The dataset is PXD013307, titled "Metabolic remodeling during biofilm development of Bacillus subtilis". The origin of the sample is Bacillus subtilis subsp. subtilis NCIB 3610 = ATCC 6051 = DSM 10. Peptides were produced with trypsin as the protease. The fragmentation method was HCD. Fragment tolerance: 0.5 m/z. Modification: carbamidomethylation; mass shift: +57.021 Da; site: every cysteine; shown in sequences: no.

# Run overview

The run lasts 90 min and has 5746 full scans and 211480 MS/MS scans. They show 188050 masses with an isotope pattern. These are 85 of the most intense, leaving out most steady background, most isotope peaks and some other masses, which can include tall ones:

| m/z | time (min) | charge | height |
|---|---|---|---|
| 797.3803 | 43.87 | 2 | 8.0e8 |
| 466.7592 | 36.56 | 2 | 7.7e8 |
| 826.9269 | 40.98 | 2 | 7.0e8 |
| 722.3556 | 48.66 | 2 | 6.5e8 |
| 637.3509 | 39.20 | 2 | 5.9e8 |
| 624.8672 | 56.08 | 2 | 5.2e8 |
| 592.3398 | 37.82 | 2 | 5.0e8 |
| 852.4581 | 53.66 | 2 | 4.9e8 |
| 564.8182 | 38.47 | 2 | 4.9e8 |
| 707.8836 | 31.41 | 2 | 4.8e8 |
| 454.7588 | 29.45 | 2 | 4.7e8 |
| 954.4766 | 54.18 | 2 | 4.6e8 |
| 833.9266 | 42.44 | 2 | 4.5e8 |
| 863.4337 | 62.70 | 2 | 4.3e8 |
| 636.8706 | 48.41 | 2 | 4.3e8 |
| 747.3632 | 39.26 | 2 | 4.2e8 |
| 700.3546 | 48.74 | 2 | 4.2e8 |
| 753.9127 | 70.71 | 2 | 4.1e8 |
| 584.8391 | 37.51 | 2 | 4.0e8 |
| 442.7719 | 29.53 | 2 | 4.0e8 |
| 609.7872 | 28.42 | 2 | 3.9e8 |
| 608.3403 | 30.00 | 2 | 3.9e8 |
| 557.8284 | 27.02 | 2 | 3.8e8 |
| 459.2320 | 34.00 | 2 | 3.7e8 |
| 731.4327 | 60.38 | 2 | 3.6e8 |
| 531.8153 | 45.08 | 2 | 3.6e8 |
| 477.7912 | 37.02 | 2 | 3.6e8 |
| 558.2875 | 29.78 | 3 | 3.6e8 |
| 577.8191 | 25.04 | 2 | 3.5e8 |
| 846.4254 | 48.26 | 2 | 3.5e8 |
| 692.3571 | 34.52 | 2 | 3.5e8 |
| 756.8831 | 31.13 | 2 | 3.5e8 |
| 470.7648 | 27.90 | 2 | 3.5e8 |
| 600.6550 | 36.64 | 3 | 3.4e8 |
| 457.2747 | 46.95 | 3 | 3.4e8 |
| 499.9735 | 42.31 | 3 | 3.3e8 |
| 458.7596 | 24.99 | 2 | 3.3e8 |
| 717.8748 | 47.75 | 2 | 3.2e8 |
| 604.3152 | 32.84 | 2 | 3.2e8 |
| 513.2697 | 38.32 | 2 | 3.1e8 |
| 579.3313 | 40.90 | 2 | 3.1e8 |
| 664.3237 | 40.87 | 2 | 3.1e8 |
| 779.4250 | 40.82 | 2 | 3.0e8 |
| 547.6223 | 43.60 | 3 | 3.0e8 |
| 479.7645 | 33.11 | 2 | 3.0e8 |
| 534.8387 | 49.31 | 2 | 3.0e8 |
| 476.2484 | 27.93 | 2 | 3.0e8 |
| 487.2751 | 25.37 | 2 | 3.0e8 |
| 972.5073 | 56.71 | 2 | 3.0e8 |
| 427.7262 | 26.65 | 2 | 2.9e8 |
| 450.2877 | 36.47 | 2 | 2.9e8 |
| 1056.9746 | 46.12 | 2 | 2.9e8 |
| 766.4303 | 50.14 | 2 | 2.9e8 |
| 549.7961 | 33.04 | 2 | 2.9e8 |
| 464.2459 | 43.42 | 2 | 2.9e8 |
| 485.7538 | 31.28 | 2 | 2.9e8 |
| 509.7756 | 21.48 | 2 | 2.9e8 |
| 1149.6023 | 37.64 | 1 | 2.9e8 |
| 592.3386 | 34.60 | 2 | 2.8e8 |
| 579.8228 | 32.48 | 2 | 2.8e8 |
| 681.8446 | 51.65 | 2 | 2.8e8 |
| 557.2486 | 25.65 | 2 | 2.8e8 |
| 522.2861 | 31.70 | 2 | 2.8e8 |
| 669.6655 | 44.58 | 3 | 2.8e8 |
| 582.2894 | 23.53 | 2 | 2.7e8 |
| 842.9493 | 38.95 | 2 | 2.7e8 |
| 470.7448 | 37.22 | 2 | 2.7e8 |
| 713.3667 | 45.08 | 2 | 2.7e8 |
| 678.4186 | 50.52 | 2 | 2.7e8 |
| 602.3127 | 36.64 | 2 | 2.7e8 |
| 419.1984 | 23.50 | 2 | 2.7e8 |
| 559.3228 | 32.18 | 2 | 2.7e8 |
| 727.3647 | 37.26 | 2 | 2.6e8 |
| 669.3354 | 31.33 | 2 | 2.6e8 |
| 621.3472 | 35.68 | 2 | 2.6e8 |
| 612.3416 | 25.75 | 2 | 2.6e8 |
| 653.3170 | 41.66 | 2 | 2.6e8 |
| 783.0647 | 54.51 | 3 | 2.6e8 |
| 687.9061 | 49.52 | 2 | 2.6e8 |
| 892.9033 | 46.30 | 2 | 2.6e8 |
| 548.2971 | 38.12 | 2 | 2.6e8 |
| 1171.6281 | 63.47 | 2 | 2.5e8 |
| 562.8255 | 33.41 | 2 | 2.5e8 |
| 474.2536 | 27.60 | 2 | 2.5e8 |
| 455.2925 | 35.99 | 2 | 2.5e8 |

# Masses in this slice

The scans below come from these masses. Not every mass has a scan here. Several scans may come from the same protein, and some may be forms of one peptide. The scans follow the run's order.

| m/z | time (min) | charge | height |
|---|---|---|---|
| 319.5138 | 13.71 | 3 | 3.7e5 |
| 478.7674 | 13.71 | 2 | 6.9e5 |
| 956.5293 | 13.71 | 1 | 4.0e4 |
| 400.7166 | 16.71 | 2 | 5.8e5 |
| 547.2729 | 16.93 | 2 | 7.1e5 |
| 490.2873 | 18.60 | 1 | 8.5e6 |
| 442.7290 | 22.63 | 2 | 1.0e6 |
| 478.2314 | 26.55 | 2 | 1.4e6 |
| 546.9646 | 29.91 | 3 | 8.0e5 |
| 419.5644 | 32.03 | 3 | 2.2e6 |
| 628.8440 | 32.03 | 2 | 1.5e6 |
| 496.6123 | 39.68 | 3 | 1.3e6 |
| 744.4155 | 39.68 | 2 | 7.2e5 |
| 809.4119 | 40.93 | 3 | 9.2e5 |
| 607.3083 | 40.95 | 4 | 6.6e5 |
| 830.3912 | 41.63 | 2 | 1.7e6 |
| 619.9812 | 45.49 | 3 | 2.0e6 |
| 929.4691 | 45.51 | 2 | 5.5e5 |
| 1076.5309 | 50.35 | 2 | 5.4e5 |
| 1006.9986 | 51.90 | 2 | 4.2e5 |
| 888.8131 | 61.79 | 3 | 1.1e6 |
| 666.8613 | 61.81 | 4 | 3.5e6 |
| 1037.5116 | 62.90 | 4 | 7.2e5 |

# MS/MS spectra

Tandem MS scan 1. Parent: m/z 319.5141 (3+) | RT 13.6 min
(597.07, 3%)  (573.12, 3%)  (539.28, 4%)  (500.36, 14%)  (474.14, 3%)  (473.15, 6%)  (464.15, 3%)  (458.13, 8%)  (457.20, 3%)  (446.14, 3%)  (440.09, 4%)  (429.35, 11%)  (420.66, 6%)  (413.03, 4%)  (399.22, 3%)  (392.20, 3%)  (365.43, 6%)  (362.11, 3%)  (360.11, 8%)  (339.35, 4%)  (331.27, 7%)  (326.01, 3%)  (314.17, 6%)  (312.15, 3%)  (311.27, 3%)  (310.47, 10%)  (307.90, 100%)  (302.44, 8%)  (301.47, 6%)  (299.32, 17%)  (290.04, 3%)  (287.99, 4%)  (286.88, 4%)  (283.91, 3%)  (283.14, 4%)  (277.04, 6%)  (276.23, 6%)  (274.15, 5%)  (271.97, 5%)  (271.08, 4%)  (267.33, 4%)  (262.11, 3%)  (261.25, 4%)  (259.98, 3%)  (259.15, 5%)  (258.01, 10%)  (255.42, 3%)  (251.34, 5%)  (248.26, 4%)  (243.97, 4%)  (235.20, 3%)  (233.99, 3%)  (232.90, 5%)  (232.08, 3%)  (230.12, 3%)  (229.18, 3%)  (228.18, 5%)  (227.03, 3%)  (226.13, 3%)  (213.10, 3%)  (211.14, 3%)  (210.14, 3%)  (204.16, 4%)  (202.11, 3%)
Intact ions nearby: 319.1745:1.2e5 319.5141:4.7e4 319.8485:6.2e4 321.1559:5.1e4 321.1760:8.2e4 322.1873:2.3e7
Peak labels:
mz,ion
331.27,y2 +RR
307.90,y5²⁺ +PAD
429.35,y7²⁺ +KD
228.18,b2 +VK
Proposed sequence: VKDPADRR
Estimated probability: 98%
From: Uncharacterized HTH-type transcriptional regulator YsmB (ysmB, P97247)

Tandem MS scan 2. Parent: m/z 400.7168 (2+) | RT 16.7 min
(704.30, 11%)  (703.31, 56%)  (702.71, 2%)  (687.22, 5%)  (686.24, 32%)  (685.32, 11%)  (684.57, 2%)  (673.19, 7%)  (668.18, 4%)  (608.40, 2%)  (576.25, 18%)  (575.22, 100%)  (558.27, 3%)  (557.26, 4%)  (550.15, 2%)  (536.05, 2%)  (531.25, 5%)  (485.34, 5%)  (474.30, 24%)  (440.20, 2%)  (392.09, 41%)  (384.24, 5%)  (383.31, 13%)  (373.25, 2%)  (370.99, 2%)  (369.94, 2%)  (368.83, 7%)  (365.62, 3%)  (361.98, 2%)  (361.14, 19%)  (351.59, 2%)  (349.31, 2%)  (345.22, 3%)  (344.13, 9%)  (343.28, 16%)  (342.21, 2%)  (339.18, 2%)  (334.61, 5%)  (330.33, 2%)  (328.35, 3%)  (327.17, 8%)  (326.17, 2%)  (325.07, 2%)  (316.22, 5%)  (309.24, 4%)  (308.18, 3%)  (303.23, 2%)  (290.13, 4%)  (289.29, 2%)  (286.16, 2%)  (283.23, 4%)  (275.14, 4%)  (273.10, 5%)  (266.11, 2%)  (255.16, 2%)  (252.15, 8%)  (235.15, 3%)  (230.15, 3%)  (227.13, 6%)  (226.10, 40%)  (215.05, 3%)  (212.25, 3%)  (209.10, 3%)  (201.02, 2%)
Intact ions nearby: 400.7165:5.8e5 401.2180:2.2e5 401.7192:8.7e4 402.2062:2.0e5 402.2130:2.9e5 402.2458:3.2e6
Peak labels:
mz,ion
290.13,y2 +DR
361.14,y3 +A
343.28,b3 +VKD
273.10,y2-NH3
326.17,b3-NH3
608.40,b6-H2O
392.09,precursor-H2O²⁺
361.98,y3 isotope
Proposed sequence: VKDPADR
Estimated probability: 30%
From: Uncharacterized HTH-type transcriptional regulator YsmB (ysmB, P97247), if the peptide is right

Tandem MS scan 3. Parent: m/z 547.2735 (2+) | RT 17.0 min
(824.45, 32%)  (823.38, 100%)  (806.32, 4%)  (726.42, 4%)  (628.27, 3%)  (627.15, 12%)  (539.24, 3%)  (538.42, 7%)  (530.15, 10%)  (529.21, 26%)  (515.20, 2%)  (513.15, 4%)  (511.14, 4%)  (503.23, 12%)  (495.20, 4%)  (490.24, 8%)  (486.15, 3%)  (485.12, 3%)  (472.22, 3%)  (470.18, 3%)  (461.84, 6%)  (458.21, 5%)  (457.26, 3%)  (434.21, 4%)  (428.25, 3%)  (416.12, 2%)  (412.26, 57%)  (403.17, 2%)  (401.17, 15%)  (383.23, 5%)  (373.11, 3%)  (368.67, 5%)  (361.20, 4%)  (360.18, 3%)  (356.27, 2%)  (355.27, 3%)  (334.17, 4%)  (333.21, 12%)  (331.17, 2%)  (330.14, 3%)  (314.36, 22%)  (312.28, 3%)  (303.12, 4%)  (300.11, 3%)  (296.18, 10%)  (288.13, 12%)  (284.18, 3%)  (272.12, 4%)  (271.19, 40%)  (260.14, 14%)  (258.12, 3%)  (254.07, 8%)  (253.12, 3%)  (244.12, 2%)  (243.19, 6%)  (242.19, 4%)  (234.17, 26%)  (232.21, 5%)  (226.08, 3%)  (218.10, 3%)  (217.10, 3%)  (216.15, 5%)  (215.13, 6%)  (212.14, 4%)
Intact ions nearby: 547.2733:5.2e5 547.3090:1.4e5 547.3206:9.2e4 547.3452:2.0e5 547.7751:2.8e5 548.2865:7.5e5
Peak labels:
mz,ion
232.21,y2 +GR
361.20,y3 +E
490.24,y4 +E
314.36,y5²⁺ +H
726.42,y6 +V
823.38,y7 +P
412.26,y7²⁺
271.19,b3 +NGV
215.13,y2-NH3
472.22,y4-H2O
253.12,b3-H2O
254.07,b3-NH3
243.19,a3
824.45,y7 isotope
Proposed sequence: NGVPVHEEGR
Estimated probability: 99%
From: Bis(5'-nucleosyl)-tetraphosphatase PrpE [asymmetrical] (prpE, O31614)

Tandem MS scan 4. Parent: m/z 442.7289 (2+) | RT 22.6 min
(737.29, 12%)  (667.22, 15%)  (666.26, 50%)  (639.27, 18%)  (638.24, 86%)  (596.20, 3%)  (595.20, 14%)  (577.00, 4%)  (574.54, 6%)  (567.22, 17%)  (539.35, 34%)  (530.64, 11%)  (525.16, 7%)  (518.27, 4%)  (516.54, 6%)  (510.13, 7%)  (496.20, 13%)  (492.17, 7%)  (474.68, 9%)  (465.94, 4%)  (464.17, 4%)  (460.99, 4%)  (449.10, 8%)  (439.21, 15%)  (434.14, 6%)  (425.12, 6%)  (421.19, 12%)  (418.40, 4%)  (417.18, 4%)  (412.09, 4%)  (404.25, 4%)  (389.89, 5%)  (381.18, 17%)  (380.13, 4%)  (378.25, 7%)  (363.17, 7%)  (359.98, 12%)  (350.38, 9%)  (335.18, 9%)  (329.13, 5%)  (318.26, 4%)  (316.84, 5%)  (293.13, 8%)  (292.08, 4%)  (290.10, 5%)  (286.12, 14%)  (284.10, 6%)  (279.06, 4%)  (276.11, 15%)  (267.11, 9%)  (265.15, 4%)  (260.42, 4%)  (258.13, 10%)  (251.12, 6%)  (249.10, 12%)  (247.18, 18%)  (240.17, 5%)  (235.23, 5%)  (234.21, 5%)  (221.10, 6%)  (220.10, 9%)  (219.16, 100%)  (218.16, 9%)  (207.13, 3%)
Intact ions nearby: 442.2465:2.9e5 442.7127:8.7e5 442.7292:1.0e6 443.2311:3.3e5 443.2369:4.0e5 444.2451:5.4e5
Peak labels:
mz,ion
276.11,y2 +EK
439.21,y3 +Y
510.13,y4 +A
567.22,y5 +G
638.24,y6 +A
737.29,y7 +V
247.18,b2 +FV
318.26,b3 +A
258.13,y2-H2O
421.19,y3-H2O
492.17,y4-H2O
219.16,a2
290.10,a3
639.27,y6 isotope
Proposed sequence: FVAGAYEK
Estimated probability: 99%
From: Bis(5'-nucleosyl)-tetraphosphatase PrpE [asymmetrical] (prpE, O31614)

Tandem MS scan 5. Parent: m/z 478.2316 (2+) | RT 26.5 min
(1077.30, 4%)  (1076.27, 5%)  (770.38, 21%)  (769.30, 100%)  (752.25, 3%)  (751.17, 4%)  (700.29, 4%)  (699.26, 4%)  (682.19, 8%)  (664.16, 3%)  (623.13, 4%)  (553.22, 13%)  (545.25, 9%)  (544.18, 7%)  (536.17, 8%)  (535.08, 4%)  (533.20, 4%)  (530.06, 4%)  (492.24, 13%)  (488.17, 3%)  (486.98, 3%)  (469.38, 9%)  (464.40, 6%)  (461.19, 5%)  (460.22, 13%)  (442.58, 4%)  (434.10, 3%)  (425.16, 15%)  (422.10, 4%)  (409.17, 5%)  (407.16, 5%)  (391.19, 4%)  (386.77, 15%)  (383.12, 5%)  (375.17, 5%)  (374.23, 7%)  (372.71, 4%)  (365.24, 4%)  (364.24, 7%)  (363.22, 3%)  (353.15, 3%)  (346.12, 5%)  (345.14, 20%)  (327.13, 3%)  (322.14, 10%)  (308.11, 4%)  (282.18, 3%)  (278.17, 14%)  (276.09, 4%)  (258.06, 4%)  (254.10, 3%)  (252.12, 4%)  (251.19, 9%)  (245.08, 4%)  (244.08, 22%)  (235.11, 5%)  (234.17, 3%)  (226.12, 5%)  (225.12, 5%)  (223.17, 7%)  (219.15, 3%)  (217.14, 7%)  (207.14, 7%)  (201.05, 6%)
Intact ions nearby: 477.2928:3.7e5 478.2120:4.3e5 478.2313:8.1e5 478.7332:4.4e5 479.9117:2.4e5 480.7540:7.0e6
Peak labels:
mz,ion
278.17,y2 +MK
425.16,y3 +F
553.22,y4 +Q
682.19,y5 +E
769.30,y6 +S
407.16,y3-H2O
536.17,y4-NH3
664.16,y5-H2O
469.38,precursor-H2O²⁺
770.38,y6 isotope
Proposed sequence: SVSEQFMK
Estimated probability: 99%
From: Bis(5'-nucleosyl)-tetraphosphatase PrpE [asymmetrical] (prpE, O31614)

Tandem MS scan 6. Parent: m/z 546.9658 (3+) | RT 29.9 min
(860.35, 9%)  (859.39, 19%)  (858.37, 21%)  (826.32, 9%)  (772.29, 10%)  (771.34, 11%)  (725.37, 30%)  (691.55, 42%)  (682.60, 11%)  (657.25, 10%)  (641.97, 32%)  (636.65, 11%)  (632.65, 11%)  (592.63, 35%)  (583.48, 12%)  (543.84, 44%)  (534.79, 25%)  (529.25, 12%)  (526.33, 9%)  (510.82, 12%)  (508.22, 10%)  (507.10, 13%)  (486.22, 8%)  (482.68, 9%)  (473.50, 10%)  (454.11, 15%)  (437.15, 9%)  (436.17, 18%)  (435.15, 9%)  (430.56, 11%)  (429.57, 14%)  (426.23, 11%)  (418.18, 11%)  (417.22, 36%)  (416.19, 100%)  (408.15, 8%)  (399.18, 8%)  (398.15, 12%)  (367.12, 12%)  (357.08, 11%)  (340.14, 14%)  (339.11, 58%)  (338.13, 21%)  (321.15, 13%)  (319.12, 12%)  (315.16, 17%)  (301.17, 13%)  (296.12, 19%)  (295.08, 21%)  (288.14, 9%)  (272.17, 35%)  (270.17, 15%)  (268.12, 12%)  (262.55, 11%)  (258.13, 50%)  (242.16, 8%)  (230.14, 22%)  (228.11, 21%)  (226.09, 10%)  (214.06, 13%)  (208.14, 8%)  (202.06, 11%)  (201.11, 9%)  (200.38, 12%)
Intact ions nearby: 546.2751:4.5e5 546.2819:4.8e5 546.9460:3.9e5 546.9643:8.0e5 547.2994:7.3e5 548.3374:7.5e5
Peak labels:
mz,ion
272.17,y2 +PR
529.25,y4 +KE
725.37,y6 +PV
510.82,y9²⁺ +GHT
592.63,y10²⁺ +Y
641.97,y11²⁺ +V
691.55,y12²⁺ +V
258.13,b2 +AW
357.08,b3 +V
230.14,a2
339.11,b3-H2O or b6²⁺
Proposed sequence: AWVVYGHTPVKEPR
Estimated probability: 99%
From: Bis(5'-nucleosyl)-tetraphosphatase PrpE [asymmetrical] (prpE, O31614)

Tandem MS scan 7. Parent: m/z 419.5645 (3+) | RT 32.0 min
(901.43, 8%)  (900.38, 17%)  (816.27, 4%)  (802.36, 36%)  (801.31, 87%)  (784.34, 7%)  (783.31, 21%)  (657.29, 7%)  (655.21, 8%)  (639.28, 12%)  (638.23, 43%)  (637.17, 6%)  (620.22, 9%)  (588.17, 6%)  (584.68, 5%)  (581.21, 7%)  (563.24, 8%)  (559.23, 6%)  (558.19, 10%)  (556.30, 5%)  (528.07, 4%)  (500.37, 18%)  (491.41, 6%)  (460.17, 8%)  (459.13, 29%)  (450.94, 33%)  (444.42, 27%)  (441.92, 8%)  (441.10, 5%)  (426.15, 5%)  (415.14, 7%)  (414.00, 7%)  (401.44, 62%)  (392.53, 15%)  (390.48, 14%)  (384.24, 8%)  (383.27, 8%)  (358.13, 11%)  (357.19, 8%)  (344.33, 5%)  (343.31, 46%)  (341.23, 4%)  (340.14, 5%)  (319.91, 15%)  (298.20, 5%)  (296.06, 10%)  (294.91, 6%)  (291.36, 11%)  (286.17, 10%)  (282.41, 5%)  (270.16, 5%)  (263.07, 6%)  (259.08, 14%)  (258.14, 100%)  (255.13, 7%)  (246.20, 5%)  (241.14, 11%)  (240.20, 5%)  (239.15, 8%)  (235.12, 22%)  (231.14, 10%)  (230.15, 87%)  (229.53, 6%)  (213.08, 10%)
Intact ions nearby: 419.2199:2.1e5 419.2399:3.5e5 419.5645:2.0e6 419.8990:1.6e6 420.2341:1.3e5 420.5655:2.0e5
Against scan 6, this peptide measures about 382.20 Da lighter. Recurring here: scan 6's b2 and b3. Moved by the same mass, divided by the ion's charge: scan 6's y6 to 343.31 (y3 here), y9²⁺ to 319.91 (y6²⁺ here), y10²⁺ to 401.44 (y7²⁺ here), y11²⁺ to 450.94 (y8²⁺ here), y12²⁺ to 500.37 (y9²⁺ here).
Peak labels:
mz,ion
246.20,y2 +VK
343.31,y3 +P
444.42,y4 +T
581.21,y5 +H
291.36,y5²⁺
638.23,y6 +G
319.91,y6²⁺
801.31,y7 +Y
401.44,y7²⁺
900.38,y8 +V
450.94,y8²⁺
500.37,y9²⁺ +V
258.14,b2 +AW
357.19,b3 +V
426.15,y4-H2O
230.15,a2
639.28,y6 isotope
802.36,y7 isotope
901.43,y8 isotope
Proposed sequence: AWVVYGHTPVK
Estimated probability: 99%
From: Bis(5'-nucleosyl)-tetraphosphatase PrpE [asymmetrical] (prpE, O31614)

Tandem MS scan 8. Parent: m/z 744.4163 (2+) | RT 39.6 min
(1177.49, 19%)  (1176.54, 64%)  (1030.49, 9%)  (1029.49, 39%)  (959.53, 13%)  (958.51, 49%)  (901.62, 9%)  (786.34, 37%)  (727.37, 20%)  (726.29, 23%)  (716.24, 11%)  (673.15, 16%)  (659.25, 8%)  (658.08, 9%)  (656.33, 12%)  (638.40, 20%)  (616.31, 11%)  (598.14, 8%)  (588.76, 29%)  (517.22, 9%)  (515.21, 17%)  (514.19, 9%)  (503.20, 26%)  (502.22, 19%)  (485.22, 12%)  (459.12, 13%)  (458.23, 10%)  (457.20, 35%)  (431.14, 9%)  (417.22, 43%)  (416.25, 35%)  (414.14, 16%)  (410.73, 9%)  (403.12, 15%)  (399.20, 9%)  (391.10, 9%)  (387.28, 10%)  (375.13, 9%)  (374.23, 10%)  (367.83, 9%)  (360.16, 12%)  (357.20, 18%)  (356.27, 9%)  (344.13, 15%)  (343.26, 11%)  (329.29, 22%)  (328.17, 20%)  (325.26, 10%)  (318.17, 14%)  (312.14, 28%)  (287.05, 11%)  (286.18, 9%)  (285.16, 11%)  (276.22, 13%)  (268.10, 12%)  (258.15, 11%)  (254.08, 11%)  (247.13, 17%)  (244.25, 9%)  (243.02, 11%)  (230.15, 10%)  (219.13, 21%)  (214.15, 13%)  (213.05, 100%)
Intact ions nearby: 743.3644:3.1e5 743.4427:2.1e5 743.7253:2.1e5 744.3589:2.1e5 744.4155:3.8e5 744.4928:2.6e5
Peak labels:
mz,ion
457.20,y4
673.15,y6 +TD
786.34,y7 +L
958.51,y9 +GD
1029.49,y10 +A
515.21,y10²⁺
1176.54,y11 +F
588.76,y11²⁺
638.40,y12²⁺ +V
213.05,b2 +VL
312.14,b3 +V
459.12,b4 +F
431.14,a4
502.22,a5
458.23,y4 isotope
959.53,y9 isotope
1030.49,y10 isotope
1177.49,y11 isotope
Proposed sequence: VLVFAGDLTDRGPK
Estimated probability: 99%
From: Bis(5'-nucleosyl)-tetraphosphatase PrpE [asymmetrical] (prpE, O31614)

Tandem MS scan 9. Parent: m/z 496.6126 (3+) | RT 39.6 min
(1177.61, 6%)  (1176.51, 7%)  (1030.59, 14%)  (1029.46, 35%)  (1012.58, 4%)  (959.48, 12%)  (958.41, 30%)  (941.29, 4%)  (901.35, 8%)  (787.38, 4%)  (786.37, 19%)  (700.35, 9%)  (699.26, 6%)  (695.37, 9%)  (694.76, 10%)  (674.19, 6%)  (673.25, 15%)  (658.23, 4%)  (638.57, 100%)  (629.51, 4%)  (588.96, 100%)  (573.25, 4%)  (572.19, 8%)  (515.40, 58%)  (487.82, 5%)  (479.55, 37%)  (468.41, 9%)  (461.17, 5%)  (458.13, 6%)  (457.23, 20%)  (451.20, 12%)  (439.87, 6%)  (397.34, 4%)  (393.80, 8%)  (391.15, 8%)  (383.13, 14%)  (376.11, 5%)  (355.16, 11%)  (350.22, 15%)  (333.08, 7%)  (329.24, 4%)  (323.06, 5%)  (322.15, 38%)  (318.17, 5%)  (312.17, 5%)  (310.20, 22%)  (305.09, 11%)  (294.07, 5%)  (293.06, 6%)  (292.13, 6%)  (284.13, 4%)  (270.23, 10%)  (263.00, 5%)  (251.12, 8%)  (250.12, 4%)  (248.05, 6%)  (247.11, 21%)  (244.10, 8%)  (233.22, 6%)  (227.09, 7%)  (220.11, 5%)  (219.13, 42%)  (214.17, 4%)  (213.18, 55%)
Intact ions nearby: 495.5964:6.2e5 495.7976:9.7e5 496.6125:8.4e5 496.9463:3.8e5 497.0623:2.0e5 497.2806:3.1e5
Same neutral mass as scan 8, in a different charge state and at about the same time. Shared peaks include scan 8's y6, y7, y9, y10, y10²⁺, y11, y11²⁺ and y12²⁺.
Peak labels:
mz,ion
244.10,y2 +PK
457.23,y4 +RG
572.19,y5 +D
673.25,y6 +T
786.37,y7 +L
393.80,y7²⁺
901.35,y8 +D
451.20,y8²⁺
958.41,y9 +G
479.55,y9²⁺
1029.46,y10 +A
515.40,y10²⁺
1176.51,y11 +F
588.96,y11²⁺
638.57,y12²⁺ +V
694.76,y13²⁺ +L
213.18,b2 +VL
312.17,b3 +V
227.09,y2-NH3
458.13,y4 isotope
573.25,y5 isotope
674.19,y6 isotope
787.38,y7 isotope
959.48,y9 isotope
1030.59,y10 isotope
1177.61,y11 isotope
Proposed sequence: VLVFAGDLTDRGPK
Estimated probability: 99%
From: Bis(5'-nucleosyl)-tetraphosphatase PrpE [asymmetrical] (prpE, O31614)

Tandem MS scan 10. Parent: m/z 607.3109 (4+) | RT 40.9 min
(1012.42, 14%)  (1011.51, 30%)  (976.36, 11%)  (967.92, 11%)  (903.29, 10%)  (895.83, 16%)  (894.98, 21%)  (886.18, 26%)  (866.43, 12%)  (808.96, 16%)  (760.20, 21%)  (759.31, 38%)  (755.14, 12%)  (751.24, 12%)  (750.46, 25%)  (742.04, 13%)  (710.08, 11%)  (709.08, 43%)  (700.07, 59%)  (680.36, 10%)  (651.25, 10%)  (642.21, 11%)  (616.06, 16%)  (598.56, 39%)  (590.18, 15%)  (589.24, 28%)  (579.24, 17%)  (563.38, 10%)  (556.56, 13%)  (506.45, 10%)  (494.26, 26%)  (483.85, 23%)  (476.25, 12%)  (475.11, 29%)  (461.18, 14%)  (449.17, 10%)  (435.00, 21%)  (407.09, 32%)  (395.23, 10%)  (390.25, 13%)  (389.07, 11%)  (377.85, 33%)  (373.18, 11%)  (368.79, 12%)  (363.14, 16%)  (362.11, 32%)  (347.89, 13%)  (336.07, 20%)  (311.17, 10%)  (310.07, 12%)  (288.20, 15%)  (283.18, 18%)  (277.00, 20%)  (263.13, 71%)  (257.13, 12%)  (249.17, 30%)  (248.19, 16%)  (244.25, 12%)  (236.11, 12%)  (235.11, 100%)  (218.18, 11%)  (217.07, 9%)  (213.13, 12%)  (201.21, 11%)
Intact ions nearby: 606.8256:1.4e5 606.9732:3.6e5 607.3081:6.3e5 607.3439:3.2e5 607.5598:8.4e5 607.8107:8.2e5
Peak labels:
mz,ion
377.85,y6²⁺
483.85,y8²⁺ +PD
616.06,y10²⁺ +TY
709.08,y12²⁺ +GE
759.31,y13²⁺ +T
808.96,y14²⁺ +V
866.43,y15²⁺ +D
894.98,y16²⁺ +G
976.36,y17²⁺ +Y
263.13,b2 +DF
362.11,b3 +V
475.11,b4 +L
598.56,b11²⁺
235.11,a2
680.36,y11²⁺ or y5-NH3
476.25,b4 isotope
Proposed sequence: DFVLYGDVTGETYPDGRPIRR
Estimated probability: 99%
From: Bis(5'-nucleosyl)-tetraphosphatase PrpE [asymmetrical] (prpE, O31614)

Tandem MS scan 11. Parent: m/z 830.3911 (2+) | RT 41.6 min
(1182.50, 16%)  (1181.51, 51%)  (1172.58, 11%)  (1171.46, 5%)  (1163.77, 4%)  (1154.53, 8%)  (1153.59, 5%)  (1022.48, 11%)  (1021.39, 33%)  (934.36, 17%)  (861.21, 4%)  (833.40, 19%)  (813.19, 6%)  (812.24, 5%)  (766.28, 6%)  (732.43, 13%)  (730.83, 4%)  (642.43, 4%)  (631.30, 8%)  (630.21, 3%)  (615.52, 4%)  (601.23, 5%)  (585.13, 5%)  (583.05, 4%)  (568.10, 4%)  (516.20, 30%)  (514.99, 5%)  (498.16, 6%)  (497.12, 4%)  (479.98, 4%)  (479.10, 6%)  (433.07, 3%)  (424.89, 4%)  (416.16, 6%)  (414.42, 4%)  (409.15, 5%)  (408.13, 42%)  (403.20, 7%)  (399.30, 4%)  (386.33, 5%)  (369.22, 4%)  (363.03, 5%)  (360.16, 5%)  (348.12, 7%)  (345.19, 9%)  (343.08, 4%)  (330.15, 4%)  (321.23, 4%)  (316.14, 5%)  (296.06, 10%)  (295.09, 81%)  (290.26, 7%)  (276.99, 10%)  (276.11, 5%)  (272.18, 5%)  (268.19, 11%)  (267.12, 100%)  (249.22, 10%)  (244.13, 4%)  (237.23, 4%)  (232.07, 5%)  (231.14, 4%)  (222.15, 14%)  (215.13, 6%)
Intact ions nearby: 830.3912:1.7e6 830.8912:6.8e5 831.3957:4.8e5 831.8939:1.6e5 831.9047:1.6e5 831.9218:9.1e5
Peak labels:
mz,ion
290.26,y2 +DR
403.20,y3 +I
516.20,y4 +L
631.30,y5 +D
732.43,y6 +T
833.40,y7 +T
934.36,y8 +T
1021.39,y9 +S
1181.51,y10 +C
295.09,b2 +MY
408.13,b3 +L
479.10,b4 +A
272.18,y2-H2O
276.99,b2-H2O
267.12,a2
409.15,b3 isotope
1022.48,y9 isotope
1182.50,y10 isotope
Proposed sequence: MYLACSTTTDLIDR
Estimated probability: 99%
From: Uncharacterized HTH-type transcriptional regulator YsmB (ysmB, P97247)

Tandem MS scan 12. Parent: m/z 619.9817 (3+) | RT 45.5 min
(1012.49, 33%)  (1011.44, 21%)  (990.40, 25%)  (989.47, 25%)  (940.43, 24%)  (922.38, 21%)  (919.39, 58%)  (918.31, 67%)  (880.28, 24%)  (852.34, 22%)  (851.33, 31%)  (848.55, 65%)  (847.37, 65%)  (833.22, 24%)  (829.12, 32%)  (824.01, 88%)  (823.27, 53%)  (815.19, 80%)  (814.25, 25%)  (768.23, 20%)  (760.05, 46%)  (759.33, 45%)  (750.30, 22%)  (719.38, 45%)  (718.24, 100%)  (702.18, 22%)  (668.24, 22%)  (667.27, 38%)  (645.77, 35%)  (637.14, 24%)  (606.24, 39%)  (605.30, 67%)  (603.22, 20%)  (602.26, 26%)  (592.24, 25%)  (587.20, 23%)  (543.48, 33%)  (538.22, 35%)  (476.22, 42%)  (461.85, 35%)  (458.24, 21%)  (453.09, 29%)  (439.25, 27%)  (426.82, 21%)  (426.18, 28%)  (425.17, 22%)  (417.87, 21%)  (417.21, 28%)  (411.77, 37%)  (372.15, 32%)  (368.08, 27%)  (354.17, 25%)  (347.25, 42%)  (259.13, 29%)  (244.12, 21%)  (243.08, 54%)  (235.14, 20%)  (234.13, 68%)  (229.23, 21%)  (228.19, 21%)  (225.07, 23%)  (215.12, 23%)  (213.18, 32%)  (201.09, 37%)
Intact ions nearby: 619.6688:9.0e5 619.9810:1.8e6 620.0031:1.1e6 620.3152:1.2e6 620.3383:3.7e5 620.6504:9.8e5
Peak labels:
mz,ion
234.13,y2 +SK
347.25,y3 +L
476.22,y4 +E
605.30,y5 +E
718.24,y6 +L
847.37,y7 +E
918.31,y8 +A
989.47,y9 +A
814.25,y15²⁺
543.48,y15³⁺
880.28,y16²⁺ +M
368.08,b3 +VMH
425.17,b4 +G
213.18,b4²⁺
538.22,b5 +L
667.27,b6 +E
768.23,b7 +T
940.43,b9 +TA
1011.44,b10 +A
458.24,y4-H2O
750.30,b7-H2O
426.18,b8-H2O²⁺
922.38,b9-H2O
668.24,b6 isotope
719.38,y6 isotope
Proposed sequence: VMHGLETTAAELEELSK
Estimated probability: 99%
From: Bis(5'-nucleosyl)-tetraphosphatase PrpE [asymmetrical] (prpE, O31614)

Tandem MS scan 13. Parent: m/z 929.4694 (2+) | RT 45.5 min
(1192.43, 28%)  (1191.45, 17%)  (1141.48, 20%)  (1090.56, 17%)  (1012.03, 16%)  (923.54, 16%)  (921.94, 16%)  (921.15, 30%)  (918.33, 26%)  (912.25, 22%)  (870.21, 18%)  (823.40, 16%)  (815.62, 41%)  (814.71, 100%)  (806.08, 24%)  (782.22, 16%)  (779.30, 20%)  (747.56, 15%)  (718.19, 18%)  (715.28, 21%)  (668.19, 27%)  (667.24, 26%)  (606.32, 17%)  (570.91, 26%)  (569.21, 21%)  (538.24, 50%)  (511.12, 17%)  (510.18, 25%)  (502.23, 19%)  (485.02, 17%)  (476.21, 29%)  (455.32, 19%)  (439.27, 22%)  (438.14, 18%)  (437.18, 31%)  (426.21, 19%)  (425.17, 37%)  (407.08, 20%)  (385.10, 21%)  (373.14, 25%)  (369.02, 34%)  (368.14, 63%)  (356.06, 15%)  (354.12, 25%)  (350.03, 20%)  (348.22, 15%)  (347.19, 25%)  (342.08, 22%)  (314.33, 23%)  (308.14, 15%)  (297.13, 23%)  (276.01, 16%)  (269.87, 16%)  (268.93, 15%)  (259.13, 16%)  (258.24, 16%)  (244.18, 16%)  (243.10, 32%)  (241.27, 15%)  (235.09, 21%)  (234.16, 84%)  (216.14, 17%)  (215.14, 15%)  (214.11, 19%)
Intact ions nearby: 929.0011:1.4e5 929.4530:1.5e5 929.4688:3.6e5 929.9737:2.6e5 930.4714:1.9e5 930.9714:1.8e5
Same neutral mass as scan 12, in a different charge state and at about the same time. Recurring here: scan 12's b4, b5, b6, y2, y3, y4, y8 and y15²⁺.
Peak labels:
mz,ion
234.16,y2 +SK
347.19,y3 +L
476.21,y4 +E
918.33,y8
1090.56,y10 +TA
1191.45,y11 +T
814.71,y15²⁺
368.14,b3 +VMH
425.17,b4 +G
538.24,b5 +L
667.24,b6 +E
216.14,y2-H2O
350.03,b3-H2O
407.08,b4-H2O
510.18,a5
Proposed sequence: VMHGLETTAAELEELSK
Estimated probability: 99%
From: Bis(5'-nucleosyl)-tetraphosphatase PrpE [asymmetrical] (prpE, O31614)

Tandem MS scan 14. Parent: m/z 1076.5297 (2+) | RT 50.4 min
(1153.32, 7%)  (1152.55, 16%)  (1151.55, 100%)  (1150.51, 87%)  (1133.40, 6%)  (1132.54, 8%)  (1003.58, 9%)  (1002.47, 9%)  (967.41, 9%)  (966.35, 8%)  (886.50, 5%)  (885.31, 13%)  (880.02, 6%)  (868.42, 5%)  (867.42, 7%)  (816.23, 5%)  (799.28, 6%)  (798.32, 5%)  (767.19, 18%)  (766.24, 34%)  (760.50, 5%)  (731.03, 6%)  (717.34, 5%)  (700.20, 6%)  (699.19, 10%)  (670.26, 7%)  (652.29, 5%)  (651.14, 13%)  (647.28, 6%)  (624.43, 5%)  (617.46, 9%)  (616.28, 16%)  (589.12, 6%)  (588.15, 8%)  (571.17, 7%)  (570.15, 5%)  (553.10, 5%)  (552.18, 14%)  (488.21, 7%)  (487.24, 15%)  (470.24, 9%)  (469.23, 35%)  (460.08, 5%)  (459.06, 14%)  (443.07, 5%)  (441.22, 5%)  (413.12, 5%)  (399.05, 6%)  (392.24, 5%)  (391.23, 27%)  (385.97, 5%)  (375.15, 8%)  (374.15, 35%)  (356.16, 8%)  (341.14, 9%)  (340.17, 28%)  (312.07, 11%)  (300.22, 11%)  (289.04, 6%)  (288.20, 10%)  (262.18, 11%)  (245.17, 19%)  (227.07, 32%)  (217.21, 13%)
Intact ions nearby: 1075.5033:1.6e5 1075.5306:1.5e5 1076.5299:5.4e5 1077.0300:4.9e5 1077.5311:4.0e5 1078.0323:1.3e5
Peak labels:
mz,ion
262.18,y2 +SR
391.23,y3 +E
766.24,y6 +PYD
966.35,y8 +SL
1150.51,y10 +PS
245.17,b2 +FP
374.15,b3 +E
487.24,b4 +I
616.28,b5 +E
717.34,b6 +T
1002.47,b9 +VSV
1132.54,y10-H2O
227.07,b2-H2O
356.16,b3-H2O
469.23,b4-H2O
699.19,b6-H2O
798.32,b7-H2O
885.31,b8-H2O
217.21,a2
375.15,b3 isotope
392.24,y3 isotope
470.24,b4-H2O isotope
767.19,y6 isotope
886.50,b8-H2O isotope
Proposed sequence: FPEIETVSVPSSLPYDESR
Estimated probability: 99%
From: Bis(5'-nucleosyl)-tetraphosphatase PrpE [asymmetrical] (prpE, O31614)

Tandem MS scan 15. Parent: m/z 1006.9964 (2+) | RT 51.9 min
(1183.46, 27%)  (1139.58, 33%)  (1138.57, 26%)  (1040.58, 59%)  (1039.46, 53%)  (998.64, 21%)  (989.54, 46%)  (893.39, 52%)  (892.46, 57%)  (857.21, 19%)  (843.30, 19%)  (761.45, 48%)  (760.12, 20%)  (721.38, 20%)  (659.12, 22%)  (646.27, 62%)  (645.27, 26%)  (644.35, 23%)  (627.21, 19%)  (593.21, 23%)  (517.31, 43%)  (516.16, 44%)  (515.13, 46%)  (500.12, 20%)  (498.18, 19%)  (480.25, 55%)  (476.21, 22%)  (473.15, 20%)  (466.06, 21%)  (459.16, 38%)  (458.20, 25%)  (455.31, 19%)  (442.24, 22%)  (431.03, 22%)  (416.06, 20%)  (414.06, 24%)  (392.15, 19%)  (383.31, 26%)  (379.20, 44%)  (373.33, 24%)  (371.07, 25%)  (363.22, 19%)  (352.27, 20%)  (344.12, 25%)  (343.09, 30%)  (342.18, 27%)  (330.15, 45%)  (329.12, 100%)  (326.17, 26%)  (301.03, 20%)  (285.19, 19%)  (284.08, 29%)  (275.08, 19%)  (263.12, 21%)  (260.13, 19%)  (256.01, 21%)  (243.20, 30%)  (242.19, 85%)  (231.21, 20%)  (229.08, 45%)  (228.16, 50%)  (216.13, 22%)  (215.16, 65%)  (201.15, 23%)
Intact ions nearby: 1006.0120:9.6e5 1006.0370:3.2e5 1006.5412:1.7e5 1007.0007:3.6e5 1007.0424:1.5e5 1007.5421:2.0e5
Peak labels:
mz,ion
379.20,y3 +GFR
480.25,y4 +T
593.21,y5 +L
721.38,y6 +Q
892.46,y8 +GN
1039.46,y9 +F
1138.57,y10 +V
215.16,b2 +TI
329.12,b3 +N
442.24,b4 +I
Proposed sequence: TINIDTGCVFGNQLTGFR
Estimated probability: 99%
From: Bis(5'-nucleosyl)-tetraphosphatase PrpE [asymmetrical] (prpE, O31614)

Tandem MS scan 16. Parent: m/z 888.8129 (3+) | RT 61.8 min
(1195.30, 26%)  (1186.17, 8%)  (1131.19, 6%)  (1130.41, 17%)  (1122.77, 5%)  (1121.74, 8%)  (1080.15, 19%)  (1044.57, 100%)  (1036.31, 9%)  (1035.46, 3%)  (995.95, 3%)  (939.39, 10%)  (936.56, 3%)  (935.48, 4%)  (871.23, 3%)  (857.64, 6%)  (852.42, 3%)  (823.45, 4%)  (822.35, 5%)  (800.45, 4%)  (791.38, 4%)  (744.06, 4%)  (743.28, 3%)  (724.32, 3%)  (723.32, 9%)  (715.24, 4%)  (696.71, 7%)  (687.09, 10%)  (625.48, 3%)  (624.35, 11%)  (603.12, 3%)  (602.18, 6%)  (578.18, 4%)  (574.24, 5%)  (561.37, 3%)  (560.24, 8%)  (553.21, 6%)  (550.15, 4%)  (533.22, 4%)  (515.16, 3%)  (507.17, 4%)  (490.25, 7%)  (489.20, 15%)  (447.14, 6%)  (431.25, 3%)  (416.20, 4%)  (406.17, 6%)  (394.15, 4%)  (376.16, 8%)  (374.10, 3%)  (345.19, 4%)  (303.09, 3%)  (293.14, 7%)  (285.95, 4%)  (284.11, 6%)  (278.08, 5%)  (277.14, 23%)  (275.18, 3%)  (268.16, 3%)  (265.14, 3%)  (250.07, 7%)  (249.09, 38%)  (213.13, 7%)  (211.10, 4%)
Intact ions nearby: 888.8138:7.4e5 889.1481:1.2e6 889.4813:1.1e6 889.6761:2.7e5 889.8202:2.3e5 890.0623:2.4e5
Peak labels:
mz,ion
345.19,y3 +GIR
416.20,y4 +A
553.21,y5 +H
624.35,y6 +A
723.32,y7 +V
935.48,y9 +LV
687.09,y13²⁺
857.64,y16²⁺ +DIL
939.39,y17²⁺ +Y
1044.57,y19²⁺ +PL
1130.41,y21²⁺ +TA
277.14,b2 +LY
406.17,b3 +E
507.17,b4 +T
578.18,b5 +A
489.20,b4-H2O
560.24,b5-H2O
249.09,a2
1121.74,y11 or y21-NH3²⁺
625.48,y6 isotope
724.32,y7 isotope
936.56,y9 isotope
Proposed sequence: LYETAPLYDILHNGELVVAHAGIR
Estimated probability: 99%
From: Bis(5'-nucleosyl)-tetraphosphatase PrpE [asymmetrical] (prpE, O31614)

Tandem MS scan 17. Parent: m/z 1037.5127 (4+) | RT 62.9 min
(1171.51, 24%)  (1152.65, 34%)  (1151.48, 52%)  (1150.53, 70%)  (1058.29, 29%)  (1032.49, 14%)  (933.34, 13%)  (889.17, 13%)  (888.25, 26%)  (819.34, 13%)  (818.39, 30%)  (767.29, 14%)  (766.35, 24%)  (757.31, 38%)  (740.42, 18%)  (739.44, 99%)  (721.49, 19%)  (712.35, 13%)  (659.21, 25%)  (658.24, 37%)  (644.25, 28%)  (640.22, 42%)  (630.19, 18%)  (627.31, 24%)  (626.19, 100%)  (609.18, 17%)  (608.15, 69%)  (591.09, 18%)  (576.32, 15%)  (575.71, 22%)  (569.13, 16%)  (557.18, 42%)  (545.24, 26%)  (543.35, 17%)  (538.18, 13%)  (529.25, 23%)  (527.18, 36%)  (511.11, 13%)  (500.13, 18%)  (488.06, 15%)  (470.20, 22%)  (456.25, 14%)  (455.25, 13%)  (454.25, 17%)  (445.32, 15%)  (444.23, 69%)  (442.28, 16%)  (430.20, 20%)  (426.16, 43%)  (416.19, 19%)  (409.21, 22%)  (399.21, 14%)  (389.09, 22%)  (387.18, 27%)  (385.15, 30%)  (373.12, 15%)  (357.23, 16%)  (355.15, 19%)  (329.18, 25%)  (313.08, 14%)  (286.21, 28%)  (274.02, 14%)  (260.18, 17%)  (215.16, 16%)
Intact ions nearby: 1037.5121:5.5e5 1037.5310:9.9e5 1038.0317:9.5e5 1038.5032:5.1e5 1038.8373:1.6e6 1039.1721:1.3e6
Peak labels:
mz,ion
766.35,y6
527.18,y9²⁺ +SSL
1150.53,y10 +P
215.16,b2 +TI
329.18,b3 +N
442.28,b4 +I
557.18,b5 +D
658.24,b6 +T
529.25,a5
767.29,y6 isotope
1151.48,y10 isotope
Proposed sequence: TINIDTGCVFGNQLTGFRFPEIETVSVPSSLPYDESR selected as M+1
Estimated probability: 85%
From: Bis(5'-nucleosyl)-tetraphosphatase PrpE [asymmetrical] (prpE, O31614)

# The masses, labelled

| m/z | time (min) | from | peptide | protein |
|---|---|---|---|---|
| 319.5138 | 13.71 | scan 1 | VKDPADRR | ysmB |
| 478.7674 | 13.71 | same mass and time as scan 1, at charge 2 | VKDPADRR | ysmB |
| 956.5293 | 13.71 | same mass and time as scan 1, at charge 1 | VKDPADRR | ysmB |
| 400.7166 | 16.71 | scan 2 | VKDPADR (only a guess) | ysmB, if the peptide is right |
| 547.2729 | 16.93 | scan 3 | NGVPVHEEGR | prpE |
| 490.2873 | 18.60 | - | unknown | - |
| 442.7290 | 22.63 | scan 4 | FVAGAYEK | prpE |
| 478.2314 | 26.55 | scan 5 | SVSEQFMK | prpE |
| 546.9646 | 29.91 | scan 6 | AWVVYGHTPVKEPR | prpE |
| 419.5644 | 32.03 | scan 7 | AWVVYGHTPVK | prpE |
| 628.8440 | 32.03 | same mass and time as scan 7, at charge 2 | AWVVYGHTPVK | prpE |
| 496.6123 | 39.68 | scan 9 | VLVFAGDLTDRGPK | prpE |
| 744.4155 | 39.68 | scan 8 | VLVFAGDLTDRGPK | prpE |
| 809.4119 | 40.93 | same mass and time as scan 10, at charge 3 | DFVLYGDVTGETYPDGRPIRR | prpE |
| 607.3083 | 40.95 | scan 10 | DFVLYGDVTGETYPDGRPIRR | prpE |
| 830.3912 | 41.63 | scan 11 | MYLACSTTTDLIDR | ysmB |
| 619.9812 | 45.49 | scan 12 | VMHGLETTAAELEELSK | prpE |
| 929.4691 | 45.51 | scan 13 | VMHGLETTAAELEELSK | prpE |
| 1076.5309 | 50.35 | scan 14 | FPEIETVSVPSSLPYDESR | prpE |
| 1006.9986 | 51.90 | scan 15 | TINIDTGCVFGNQLTGFR | prpE |
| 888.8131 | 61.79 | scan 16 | LYETAPLYDILHNGELVVAHAGIR | prpE |
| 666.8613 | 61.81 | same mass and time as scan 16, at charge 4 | LYETAPLYDILHNGELVVAHAGIR | prpE |
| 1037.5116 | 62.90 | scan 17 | TINIDTGCVFGNQLTGFRFPEIETVSVPSSLPYDESR selected as M+1 | prpE |

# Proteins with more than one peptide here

- Scans 1 and 11: 2 peptides of Uncharacterized HTH-type transcriptional regulator YsmB (ysmB, P97247). These scans cover residues 62-75 and 85-92 of its 146 residues. Scan 2 may belong here too.
- Scans 3, 4, 5, 6, 7, 8, 9, 10, 12, 13, 14, 15, 16 and 17: 12 peptides of Bis(5'-nucleosyl)-tetraphosphatase PrpE [asymmetrical] (prpE, O31614). These scans cover residues 29-52, 59-66, 91-107, 112-143, 156-176, 186-199 and 204-240 of its 244 residues.